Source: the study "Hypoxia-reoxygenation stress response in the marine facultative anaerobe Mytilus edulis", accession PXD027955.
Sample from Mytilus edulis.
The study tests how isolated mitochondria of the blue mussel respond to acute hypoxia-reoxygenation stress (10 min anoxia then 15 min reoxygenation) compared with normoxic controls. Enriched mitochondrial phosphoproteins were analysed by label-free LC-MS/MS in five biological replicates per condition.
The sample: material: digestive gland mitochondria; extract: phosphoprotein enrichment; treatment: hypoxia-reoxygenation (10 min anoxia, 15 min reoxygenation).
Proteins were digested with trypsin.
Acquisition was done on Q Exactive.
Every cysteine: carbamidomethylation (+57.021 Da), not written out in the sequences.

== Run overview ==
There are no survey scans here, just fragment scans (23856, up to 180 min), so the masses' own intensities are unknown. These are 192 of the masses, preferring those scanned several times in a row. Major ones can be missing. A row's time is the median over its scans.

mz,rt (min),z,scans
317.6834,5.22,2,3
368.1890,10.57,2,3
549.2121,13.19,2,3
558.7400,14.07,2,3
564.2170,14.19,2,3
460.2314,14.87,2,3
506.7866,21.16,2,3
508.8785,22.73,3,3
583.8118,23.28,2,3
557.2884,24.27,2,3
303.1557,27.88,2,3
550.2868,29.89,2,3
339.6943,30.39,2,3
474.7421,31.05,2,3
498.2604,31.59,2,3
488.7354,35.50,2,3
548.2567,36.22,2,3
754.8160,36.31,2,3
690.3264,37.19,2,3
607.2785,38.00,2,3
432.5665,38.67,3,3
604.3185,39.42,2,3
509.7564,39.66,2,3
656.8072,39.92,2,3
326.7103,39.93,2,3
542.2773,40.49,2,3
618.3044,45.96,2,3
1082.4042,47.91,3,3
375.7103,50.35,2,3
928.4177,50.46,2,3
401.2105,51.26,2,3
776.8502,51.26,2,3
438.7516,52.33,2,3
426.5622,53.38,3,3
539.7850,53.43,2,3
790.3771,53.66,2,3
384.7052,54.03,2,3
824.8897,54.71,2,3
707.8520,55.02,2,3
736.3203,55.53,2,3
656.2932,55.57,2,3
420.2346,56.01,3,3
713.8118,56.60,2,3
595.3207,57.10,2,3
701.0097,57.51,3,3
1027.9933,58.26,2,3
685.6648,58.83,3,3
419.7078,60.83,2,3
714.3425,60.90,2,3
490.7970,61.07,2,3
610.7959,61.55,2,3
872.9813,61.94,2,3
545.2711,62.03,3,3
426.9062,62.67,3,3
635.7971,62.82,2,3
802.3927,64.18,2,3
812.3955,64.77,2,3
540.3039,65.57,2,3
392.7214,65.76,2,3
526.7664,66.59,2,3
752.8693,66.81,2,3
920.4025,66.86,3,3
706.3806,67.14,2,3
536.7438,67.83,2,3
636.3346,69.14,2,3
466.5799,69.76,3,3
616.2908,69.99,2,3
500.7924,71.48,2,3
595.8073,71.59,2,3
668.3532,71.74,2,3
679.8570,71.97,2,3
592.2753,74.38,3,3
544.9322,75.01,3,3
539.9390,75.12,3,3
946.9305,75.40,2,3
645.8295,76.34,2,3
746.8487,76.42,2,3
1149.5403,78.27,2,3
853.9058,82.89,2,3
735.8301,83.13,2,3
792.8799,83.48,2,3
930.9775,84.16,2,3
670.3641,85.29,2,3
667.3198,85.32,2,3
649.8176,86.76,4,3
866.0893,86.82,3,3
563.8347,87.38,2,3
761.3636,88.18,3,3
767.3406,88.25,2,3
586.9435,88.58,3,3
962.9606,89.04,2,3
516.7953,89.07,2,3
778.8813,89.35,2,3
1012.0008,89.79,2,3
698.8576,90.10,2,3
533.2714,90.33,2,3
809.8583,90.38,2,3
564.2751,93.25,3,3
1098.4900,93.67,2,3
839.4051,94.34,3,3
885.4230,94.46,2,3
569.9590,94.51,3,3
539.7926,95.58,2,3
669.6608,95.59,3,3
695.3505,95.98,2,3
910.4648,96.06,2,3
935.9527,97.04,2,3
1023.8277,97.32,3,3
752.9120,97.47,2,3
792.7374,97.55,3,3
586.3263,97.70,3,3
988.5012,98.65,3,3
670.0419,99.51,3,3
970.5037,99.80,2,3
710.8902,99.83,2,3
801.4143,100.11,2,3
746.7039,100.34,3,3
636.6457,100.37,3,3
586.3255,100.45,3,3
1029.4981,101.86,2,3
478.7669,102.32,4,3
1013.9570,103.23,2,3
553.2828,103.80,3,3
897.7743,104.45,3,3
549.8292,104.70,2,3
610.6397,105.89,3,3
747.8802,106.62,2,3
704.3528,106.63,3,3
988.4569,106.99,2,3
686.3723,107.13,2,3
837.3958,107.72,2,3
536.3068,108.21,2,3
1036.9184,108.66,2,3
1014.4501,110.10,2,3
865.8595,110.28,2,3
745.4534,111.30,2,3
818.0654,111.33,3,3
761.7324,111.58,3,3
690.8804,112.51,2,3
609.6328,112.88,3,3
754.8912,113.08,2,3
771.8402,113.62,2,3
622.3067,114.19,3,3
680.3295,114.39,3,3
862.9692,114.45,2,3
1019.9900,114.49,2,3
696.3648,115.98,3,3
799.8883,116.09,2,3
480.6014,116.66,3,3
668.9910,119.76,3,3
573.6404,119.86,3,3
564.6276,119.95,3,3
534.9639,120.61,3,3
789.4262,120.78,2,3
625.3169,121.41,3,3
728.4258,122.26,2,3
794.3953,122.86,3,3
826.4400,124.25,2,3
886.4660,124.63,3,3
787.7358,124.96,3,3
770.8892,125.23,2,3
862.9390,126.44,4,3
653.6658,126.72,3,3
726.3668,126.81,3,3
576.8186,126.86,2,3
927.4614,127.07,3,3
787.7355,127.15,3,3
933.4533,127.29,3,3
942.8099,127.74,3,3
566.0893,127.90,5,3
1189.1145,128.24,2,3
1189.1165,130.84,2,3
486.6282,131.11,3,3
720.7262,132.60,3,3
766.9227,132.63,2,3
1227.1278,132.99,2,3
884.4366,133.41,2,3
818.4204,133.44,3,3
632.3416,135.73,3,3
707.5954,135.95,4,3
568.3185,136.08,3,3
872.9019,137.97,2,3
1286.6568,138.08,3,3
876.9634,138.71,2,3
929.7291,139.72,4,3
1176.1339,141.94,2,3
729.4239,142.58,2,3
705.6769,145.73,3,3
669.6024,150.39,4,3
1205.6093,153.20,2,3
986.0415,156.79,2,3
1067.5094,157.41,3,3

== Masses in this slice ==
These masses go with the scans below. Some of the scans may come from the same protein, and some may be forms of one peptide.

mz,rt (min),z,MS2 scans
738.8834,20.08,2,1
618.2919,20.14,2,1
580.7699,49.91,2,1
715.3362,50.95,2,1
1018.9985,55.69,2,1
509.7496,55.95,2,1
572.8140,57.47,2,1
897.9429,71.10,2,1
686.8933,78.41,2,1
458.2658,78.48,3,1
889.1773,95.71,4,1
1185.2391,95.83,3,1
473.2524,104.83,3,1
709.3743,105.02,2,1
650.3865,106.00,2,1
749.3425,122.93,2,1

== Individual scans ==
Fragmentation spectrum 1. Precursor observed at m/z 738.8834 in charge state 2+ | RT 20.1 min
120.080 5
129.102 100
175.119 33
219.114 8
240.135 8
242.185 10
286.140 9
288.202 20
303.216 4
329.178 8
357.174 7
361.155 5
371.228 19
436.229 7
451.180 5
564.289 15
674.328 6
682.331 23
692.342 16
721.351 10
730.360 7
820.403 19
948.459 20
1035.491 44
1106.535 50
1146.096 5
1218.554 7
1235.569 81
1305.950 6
Best candidate: LKEASQQQQFNR [99%]
Assigned peaks:
120.080 imm. F
175.119 y1
242.185 b2
329.178 b6 2+
371.228 b3
436.229 y3
564.289 y4
682.331 y11 2+
692.342 y5
730.360 precursor-NH3 2+
820.403 y6
948.459 y7
1035.491 y8
1106.535 y9
1218.554 y10-NH3
1235.569 y10

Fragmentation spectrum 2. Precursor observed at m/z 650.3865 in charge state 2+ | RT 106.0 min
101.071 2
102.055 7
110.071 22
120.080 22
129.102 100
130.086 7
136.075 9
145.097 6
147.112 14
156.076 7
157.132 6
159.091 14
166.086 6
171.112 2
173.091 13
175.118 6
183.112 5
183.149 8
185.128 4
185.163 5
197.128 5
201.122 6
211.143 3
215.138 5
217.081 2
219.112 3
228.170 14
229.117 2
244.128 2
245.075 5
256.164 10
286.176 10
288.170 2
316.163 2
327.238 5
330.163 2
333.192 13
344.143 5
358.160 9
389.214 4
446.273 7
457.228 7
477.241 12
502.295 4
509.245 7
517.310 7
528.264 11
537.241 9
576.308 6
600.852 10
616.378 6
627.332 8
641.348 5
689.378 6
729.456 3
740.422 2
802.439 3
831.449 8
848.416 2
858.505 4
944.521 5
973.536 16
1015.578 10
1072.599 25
Best candidate: VKVDEIVALWK [99%]
Assigned peaks:
102.055 imm. E
129.102 y1-H2O
130.086 y1-NH3
147.112 y1
159.091 imm. W
211.143 b2-NH3
228.170 b2
316.163 y2-NH3
327.238 b3
333.192 y2
344.143 internal-VDE
358.160 internal-DEI
446.273 y3
457.228 internal-VDEI
517.310 y4
600.852 y10 2+
616.378 y5
729.456 y6
858.505 y7
973.536 y8
1072.599 y9
Apparently also in the isolation window: TAIAIDTIINQK/2 at m/z 650.88, with b2 173.091, b3 286.176, y3 389.214, y4 502.295, y7 831.449, y9 1015.578

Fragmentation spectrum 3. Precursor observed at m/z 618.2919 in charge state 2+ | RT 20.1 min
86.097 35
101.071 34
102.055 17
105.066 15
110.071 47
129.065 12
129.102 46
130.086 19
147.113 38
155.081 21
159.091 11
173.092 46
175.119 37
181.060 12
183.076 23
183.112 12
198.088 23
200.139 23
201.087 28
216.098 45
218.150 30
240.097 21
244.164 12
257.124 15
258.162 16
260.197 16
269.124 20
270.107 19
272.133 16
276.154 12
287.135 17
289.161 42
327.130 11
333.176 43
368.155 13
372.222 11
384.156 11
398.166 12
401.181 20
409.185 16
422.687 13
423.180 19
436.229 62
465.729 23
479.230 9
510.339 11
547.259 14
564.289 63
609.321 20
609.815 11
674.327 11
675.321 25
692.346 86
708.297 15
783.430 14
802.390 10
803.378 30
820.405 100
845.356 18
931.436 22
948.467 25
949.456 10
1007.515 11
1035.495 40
Relative to scan 1, this peptide measures about 241.18 Da lighter. Shared peaks include scan 1's y1, y3, y4, y5, y6, y7 and y8.
Best candidate: EASQQQQFNR [99%]
Assigned peaks:
101.071 imm. Q
102.055 a1
173.092 a2
175.119 y1
183.076 b2-H2O
198.088 internal-SQ-H2O
201.087 b2
216.098 internal-SQ
257.124 internal-QQ
269.124 internal-ASQ-H2O
270.107 b3-H2O
272.133 y2-NH3
287.135 internal-ASQ
289.161 y2
398.166 b4-H2O
436.229 y3
547.259 y4-NH3
564.289 y4
675.321 y5-NH3
692.346 y5
803.378 y6-NH3
820.405 y6
931.436 y7-NH3
948.467 y7
1035.495 y8

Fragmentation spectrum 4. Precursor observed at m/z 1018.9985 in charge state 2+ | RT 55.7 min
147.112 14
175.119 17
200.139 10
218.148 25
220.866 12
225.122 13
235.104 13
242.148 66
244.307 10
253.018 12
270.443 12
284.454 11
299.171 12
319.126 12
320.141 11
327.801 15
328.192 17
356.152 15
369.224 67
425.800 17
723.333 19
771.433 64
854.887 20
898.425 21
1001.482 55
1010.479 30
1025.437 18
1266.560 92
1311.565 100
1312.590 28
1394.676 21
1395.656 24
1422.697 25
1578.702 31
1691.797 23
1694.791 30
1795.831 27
Best candidate: LQTASDESYRDPTNLQAK [90%]
Assigned peaks:
147.112 y1
200.139 y2-H2O
218.148 y2
225.122 b2-NH3
242.148 b2
771.433 y7
898.425 y16 2+
1010.479 precursor-NH3 2+
1266.560 b11
1578.702 b14
1691.797 b15
1694.791 y15
1795.831 y16

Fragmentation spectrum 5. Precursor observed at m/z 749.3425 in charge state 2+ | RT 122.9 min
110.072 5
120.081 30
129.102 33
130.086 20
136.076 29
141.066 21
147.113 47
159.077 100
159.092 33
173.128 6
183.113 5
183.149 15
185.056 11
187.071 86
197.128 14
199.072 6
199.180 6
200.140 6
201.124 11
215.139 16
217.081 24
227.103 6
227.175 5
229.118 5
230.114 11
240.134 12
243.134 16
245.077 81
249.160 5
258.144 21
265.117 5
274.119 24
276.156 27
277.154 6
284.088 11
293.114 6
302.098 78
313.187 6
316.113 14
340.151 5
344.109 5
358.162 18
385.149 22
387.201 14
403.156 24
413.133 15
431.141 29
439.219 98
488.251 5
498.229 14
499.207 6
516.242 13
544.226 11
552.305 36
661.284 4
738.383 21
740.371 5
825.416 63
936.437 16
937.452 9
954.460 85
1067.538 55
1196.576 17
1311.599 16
Best candidate: DADELESWIYEK [99%]
Assigned peaks:
129.102 y1-H2O
130.086 y1-NH3
136.076 imm. Y
147.113 y1
159.077 a2
159.092 imm. W
187.071 b2
199.072 internal-ES-H2O
215.139 internal-EL-CO
217.081 internal-ES
243.134 internal-EL
245.077 internal-DE
249.160 internal-IY-CO
258.144 y2-H2O
265.117 internal-YE-CO
274.119 internal-SW
276.156 y2
277.154 internal-IY
284.088 b3-H2O
293.114 internal-YE
302.098 b3
316.113 internal-ADE
340.151 internal-DEL-H2O
358.162 internal-DEL
387.201 internal-SWI
413.133 b4-H2O
431.141 b4
439.219 y3
516.242 internal-LESW
544.226 b5
552.305 y4
738.383 y5
825.416 y6
954.460 y7
1067.538 y8
1196.576 y9

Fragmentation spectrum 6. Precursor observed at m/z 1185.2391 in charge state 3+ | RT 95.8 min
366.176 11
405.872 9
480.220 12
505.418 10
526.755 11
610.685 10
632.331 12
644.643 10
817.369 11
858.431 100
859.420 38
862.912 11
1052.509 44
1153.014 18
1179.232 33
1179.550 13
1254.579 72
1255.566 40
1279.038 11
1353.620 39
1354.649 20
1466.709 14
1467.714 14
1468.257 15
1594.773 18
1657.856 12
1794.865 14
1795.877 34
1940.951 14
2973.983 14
Best candidate: DLHNHEDKVTEVNNLAEQLVSDGHPEENTIR isolated at M+1 [85%] / another sequence or form [15%]
Assigned peaks:
366.176 b3
480.220 b4
526.755 y9 2+
632.331 y5
858.431 y7
1052.509 y9
1179.232 precursor-NH3 3+
1254.579 y11
1353.620 y12
1466.709 y13
1467.714 y13 isotope
1594.773 y14
1794.865 y16
1795.877 y16 isotope

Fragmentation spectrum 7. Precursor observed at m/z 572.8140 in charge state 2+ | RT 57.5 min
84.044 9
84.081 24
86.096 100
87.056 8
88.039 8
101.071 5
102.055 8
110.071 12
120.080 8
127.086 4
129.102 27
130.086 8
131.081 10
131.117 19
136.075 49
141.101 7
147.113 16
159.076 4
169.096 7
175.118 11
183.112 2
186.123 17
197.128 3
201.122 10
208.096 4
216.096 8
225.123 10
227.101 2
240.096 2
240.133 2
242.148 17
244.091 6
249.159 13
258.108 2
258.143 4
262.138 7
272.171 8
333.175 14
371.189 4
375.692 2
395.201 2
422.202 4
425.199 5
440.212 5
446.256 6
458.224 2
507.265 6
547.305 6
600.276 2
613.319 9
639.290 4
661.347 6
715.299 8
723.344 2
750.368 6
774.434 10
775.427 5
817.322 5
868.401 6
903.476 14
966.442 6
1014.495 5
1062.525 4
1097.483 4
Best candidate: LQELNTIADK [99%]
Assigned peaks:
84.044 imm. E-H2O
84.081 imm. K-NH3
86.096 imm. L/I
87.056 imm. N
88.039 imm. D
101.071 imm. Q
102.055 imm. E
129.102 y1-H2O
130.086 y1-NH3
147.113 y1
225.123 b2-NH3
242.148 b2
262.138 y2
333.175 y3
371.189 b3
446.256 y4
458.224 internal-ELNT
507.265 y9-H2O 2+
547.305 y5
661.347 y6
774.434 y7
903.476 y8
1014.495 y9-NH3

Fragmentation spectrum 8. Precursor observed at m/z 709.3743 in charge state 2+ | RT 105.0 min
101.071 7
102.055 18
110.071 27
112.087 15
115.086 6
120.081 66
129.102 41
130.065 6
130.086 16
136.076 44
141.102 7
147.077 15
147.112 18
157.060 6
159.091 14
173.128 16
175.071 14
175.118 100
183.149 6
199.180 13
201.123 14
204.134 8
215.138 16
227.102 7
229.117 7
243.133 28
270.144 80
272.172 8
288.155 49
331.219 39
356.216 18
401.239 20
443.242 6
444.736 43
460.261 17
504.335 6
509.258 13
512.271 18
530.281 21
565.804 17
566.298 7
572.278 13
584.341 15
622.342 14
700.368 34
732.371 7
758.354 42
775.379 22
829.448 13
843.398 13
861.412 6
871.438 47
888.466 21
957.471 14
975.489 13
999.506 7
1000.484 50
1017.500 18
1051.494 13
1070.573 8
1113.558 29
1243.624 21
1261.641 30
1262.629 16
Best candidate: SSLLELWEERR [99%]
Assigned peaks:
102.055 imm. E
112.087 imm. R-NH3
147.077 a2
157.060 b2-H2O
159.091 imm. W
173.128 internal-SL-CO
175.071 b2
175.118 y1
201.123 internal-SL
215.138 internal-LE-CO
243.133 internal-LE
270.144 b3-H2O
288.155 b3
331.219 y2
356.216 internal-LLE
401.239 b4
444.736 y6 2+
460.261 y3
509.258 y7 2+
512.271 b5-H2O
530.281 b5
565.804 y8 2+
572.278 y4-NH3
622.342 y9 2+
700.368 precursor-H2O 2+
758.354 y5-NH3
775.379 y5
829.448 b7
871.438 y6-NH3
888.466 y6
999.506 y7-H2O
1000.484 y7-NH3
1017.500 y7
1113.558 y8-NH3
1243.624 b10

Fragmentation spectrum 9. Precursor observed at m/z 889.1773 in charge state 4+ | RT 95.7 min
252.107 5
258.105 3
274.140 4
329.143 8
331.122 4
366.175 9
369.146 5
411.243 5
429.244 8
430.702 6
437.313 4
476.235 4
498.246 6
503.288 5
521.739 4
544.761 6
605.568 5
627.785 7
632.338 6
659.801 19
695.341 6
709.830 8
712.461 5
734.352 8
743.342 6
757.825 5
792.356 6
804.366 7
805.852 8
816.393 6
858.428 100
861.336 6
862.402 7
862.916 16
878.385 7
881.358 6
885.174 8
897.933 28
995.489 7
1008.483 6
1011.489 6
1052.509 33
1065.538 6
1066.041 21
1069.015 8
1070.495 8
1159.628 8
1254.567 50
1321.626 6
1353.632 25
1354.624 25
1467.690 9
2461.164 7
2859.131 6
Best candidate: DLHNHEDKVTEVN(deam)NLAEQLVSDGHPEENTIR [60%] / DLHNHEDKVTEVNNLAEQLVSDGHPEENTIR isolated at M+1 [25%] / DLHNHEDKVTEVNN(deam)LAEQLVSDGHPEENTIR [10%]
Assigned peaks for the leading candidate:
252.107 internal-HN
258.105 internal-EQ
329.143 internal-VN(deam)N
366.175 b3
498.246 y8 2+
503.288 y4
544.761 b9 2+
627.785 y11 2+
632.338 y5
659.801 b11 2+
734.352 b19 3+
858.428 y7
861.336 b7
862.402 y15 2+
897.933 y16 2+
995.489 y8
1011.489 y18 2+
1052.509 y9
1069.015 y19 2+
1070.495 b9-H2O
1254.567 y11
1353.632 y12
1354.624 y12 isotope

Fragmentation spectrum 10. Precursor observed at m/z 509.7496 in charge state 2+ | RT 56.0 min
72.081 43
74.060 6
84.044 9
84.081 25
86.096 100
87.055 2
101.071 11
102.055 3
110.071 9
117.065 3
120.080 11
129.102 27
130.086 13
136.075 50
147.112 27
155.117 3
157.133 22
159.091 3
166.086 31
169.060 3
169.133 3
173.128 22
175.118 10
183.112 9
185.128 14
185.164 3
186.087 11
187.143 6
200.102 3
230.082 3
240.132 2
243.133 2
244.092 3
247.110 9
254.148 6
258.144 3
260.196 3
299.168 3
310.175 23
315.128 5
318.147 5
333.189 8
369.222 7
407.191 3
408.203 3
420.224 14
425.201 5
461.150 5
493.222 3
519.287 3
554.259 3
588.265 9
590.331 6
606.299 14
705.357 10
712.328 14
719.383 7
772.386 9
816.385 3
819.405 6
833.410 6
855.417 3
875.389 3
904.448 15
Best candidate: VM(ox)AIYDYK [99%]
Assigned peaks:
72.081 imm. V
84.081 imm. K-NH3
86.096 imm. L/I
129.102 y1-H2O
130.086 y1-NH3
136.075 imm. Y
147.112 y1
157.133 internal-AI-CO
183.112 b2-CH4SO
185.128 internal-AI
247.110 b2
254.148 b3-CH4SO
310.175 y2
318.147 b3
407.191 y3-H2O
425.201 y3
588.265 y4
772.386 y6
855.417 y7-CH4SO
Apparently also in the isolation window: ANLIICGTR/2 at m/z 509.28, with y1 175.118, b2 186.087, b3 299.168, y3 333.189, y5 606.299, y6 719.383

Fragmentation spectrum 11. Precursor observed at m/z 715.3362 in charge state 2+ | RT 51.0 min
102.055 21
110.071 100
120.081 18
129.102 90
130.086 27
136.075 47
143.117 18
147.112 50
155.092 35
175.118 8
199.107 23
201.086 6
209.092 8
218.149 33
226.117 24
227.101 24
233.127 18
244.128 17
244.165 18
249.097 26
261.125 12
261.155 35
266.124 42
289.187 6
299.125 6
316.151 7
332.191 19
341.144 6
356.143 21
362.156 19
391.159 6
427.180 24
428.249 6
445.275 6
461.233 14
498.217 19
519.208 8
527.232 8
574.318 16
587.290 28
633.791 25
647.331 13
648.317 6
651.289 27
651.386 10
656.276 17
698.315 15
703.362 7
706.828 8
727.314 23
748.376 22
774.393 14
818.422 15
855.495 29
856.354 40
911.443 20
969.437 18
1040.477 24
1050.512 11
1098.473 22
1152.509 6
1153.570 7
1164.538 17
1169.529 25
Best candidate: HQNFEAELEANK [99%]
Assigned peaks:
102.055 imm. E
110.071 imm. H
120.081 imm. F
129.102 y1-H2O
130.086 y1-NH3
147.112 y1
201.086 internal-EA
244.128 y2-NH3
249.097 b2-NH3
261.155 y2
266.124 b2
332.191 y3
362.156 b3-H2O
391.159 internal-NFE
461.233 y4
527.232 b4
574.318 y5
656.276 b5
703.362 y6
706.828 precursor-NH3 2+
727.314 b6
774.393 y7
856.354 b7
969.437 b8
1050.512 y9
1098.473 b9
1164.538 y10
1169.529 b10

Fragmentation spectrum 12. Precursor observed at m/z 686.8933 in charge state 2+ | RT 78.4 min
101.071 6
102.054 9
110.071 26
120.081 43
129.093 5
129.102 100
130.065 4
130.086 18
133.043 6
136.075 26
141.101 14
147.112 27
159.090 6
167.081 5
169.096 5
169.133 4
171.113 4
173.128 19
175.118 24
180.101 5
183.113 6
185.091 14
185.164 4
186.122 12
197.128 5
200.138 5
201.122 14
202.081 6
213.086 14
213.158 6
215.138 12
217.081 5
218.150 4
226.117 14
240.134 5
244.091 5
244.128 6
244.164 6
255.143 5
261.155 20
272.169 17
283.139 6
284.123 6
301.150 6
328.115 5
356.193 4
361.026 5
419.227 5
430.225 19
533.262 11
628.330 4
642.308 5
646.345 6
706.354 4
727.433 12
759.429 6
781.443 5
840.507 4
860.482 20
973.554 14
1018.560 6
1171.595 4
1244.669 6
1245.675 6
Best candidate: KGDVLTLLNSANK [99%]
Assigned peaks:
129.102 y1-H2O
130.086 y1-NH3
147.112 y1
169.096 b2-NH3
186.122 b2
244.128 y2-NH3
261.155 y2
283.139 b3-H2O
284.123 b3-NH3
301.150 b3
419.227 y4
533.262 y5
628.330 y6-H2O
646.345 y6
727.433 b7
759.429 y7
840.507 b8
860.482 y8
973.554 y9
1244.669 y12
1245.675 y12 isotope

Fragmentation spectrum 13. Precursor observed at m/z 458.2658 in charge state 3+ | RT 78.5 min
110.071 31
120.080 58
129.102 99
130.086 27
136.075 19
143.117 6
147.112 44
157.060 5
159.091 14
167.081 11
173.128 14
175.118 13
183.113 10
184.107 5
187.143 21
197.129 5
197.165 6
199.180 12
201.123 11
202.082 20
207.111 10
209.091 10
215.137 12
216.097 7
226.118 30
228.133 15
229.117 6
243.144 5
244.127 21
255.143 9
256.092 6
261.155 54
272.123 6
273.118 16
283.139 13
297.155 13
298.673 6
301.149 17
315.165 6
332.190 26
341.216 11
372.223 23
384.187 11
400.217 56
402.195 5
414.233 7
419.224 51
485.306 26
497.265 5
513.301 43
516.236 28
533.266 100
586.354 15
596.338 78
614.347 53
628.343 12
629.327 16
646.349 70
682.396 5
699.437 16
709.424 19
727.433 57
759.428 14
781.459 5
Same neutral mass as scan 12, at another charge and at about the same time. Shared peaks include scan 12's b3, b7, y1, y2, y4, y5, y6 and y7.
Best candidate: KGDVLTLLNSANK [99%]
Assigned peaks:
129.102 y1-H2O
130.086 y1-NH3
147.112 y1
187.143 internal-LT-CO
197.129 internal-LT-H2O
202.082 internal-NS
215.137 internal-LT
228.133 internal-LN
243.144 y2-H2O
244.127 y2-NH3
261.155 y2
272.123 internal-GDV
273.118 internal-NSA
283.139 b3-H2O
298.673 b6-H2O 2+
301.149 b3
315.165 y3-NH3
332.190 y3
341.216 internal-LLN
372.223 a4
400.217 b4
402.195 y4-NH3
419.224 y4
485.306 a5
513.301 b5
516.236 y5-NH3
533.266 y5
586.354 a6
596.338 b6-H2O
614.347 b6
628.343 y6-H2O
629.327 y6-NH3
646.349 y6
699.437 a7
709.424 b7-H2O
727.433 b7
759.428 y7

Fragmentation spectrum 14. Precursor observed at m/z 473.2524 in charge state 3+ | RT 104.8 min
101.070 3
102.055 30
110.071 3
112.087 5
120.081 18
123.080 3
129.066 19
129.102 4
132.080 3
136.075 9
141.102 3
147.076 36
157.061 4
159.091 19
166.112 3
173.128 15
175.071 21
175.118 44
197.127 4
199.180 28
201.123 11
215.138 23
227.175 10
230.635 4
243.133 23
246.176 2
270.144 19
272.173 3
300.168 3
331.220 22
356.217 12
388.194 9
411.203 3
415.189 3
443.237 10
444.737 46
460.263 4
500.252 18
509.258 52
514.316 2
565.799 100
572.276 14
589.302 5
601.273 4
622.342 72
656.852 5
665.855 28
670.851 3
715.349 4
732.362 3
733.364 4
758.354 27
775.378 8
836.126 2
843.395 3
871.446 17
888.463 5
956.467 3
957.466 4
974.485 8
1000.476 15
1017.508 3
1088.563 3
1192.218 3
The same neutral mass as scan 8, at another charge and at about the same time. Shared peaks include that scan's y3, y5, y6, y6 2+, y7, y7 2+, y8 2+ and y9 2+.
Best candidate: SSLLELWEERR [99%]
Assigned peaks:
102.055 imm. E
112.087 imm. R-NH3
147.076 a2
157.061 b2-H2O
159.091 imm. W
166.112 y2 2+
173.128 internal-SL-CO
175.071 b2
175.118 y1
199.180 internal-LL-CO
201.123 internal-SL
215.138 internal-LE-CO
227.175 internal-LL
230.635 y3 2+
243.133 internal-LE
270.144 b3-H2O
272.173 internal-LW-CO
300.168 internal-LW
331.220 y2
356.217 internal-LLE
388.194 y5 2+
415.189 internal-EER
443.237 y3-NH3
444.737 y6 2+
460.263 y3
500.252 y7-H2O 2+
509.258 y7 2+
565.799 y8 2+
572.276 y4-NH3
589.302 y4
601.273 internal-WEER
622.342 y9 2+
656.852 y10-H2O 2+
665.855 y10 2+
758.354 y5-NH3
775.378 y5
871.446 y6-NH3
888.463 y6
1000.476 y7-NH3
1017.508 y7

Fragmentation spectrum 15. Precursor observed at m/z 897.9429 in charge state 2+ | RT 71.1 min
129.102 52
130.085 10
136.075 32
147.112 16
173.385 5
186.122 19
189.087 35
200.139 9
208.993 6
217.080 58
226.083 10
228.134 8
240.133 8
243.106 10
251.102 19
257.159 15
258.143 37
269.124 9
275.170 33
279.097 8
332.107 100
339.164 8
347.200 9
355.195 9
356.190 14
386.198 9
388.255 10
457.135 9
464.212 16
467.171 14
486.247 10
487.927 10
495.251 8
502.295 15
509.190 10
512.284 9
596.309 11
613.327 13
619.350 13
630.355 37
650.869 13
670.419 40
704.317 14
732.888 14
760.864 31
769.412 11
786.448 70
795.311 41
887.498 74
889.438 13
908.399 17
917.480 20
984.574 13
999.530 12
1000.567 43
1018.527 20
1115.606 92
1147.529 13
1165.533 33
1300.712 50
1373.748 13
Best candidate: SEDYGKDLTGVQNLQK [99%]
Assigned peaks:
129.102 y1-H2O
130.085 y1-NH3
136.075 imm. Y
147.112 y1
186.122 internal-GK
189.087 a2
200.139 internal-VQ-CO
217.080 b2
228.134 internal-VQ
243.106 internal-QN
251.102 internal-DY-CO
257.159 y2-H2O
258.143 y2-NH3
275.170 y2
279.097 internal-DY
332.107 b3
356.190 internal-QNL
388.255 y3
464.212 internal-DYGK
502.295 y4
613.327 y5-NH3
630.355 y5
650.869 y12 2+
704.317 b13 2+
760.864 b14 2+
769.412 y7-NH3
786.448 y7
795.311 b7
887.498 y8
889.438 precursor-NH3 2+
908.399 b8
1000.567 y9
1115.606 y10
1147.529 b11-H2O
1165.533 b11
1300.712 y12

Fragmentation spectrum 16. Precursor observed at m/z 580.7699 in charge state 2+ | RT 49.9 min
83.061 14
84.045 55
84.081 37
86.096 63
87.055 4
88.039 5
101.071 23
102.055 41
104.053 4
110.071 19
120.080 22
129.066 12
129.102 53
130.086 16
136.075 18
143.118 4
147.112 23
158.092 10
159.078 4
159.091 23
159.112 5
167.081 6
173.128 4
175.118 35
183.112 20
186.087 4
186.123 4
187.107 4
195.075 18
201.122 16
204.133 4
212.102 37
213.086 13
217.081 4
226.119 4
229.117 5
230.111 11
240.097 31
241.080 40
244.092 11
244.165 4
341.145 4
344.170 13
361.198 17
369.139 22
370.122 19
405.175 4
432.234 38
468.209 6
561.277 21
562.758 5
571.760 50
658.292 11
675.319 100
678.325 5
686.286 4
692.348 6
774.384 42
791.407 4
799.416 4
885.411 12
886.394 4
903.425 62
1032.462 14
Best candidate: QEEVNEAWR [99%]
Assigned peaks:
84.045 imm. E-H2O
87.055 imm. N
101.071 a1
102.055 imm. E
158.092 y1-NH3
159.091 imm. W
175.118 y1
201.122 internal-EV-CO
229.117 internal-EV
230.111 a2
240.097 b2-H2O
241.080 b2-NH3
244.092 internal-NE
344.170 y2-NH3
361.198 y2
369.139 b3-H2O
370.122 b3-NH3
432.234 y3
468.209 b4-H2O
561.277 y4
571.760 precursor-H2O 2+
658.292 y5-NH3
675.319 y5
774.384 y6
885.411 y7-H2O
886.394 y7-NH3
903.425 y7
1032.462 y8

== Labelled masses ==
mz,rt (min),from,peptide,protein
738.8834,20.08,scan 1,LKEASQQQQFNR,SPTA (A0A8S3VJJ1)
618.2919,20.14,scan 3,EASQQQQFNR,SPTA (A0A8S3VJJ1)
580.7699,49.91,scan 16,QEEVNEAWR,SPTA (A0A8S3VJJ1)
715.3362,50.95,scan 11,HQNFEAELEANK,SPTA (A0A8S3VJJ1)
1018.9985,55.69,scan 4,LQTASDESYRDPTNLQAK,SPTA (A0A8S3VJJ1)
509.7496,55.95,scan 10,VM(ox)AIYDYK,SPTA (A0A8S3VJJ1)
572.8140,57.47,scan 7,LQELNTIADK,SPTA (A0A8S3VJJ1)
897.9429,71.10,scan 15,SEDYGKDLTGVQNLQK,SPTA (A0A8S3VJJ1)
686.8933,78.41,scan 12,KGDVLTLLNSANK,SPTA (A0A8S3VJJ1)
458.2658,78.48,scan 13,KGDVLTLLNSANK,SPTA (A0A8S3VJJ1)
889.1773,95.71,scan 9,DLHNHEDKVTEVN(deam)NLAEQLVSDGHPEENTIR (uncertain),SPTA (A0A8S3VJJ1)
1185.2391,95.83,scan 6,DLHNHEDKVTEVNNLAEQLVSDGHPEENTIR isolated at M+1,SPTA (A0A8S3VJJ1)
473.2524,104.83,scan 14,SSLLELWEERR,SPTA (A0A8S3VJJ1)
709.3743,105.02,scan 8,SSLLELWEERR,SPTA (A0A8S3VJJ1)
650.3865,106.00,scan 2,VKVDEIVALWK,SPTA (A0A8S3VJJ1)
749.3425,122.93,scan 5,DADELESWIYEK,SPTA (A0A8S3VJJ1)

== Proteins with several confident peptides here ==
- Scans 1, 2, 3, 4, 5, 6, 7, 8, 9, 10, 11, 12, 13, 14, 15 and 16: 13 peptides of SPTA (MEDL_68691, A0A8S3VJJ1). These scans cover residues 86-115, 231-261, 264-272, 484-494, 648-659, 685-695, 708-719, 737-752, 1006-1013, 1024-1036 and 1160-1169 of its 1787 residues.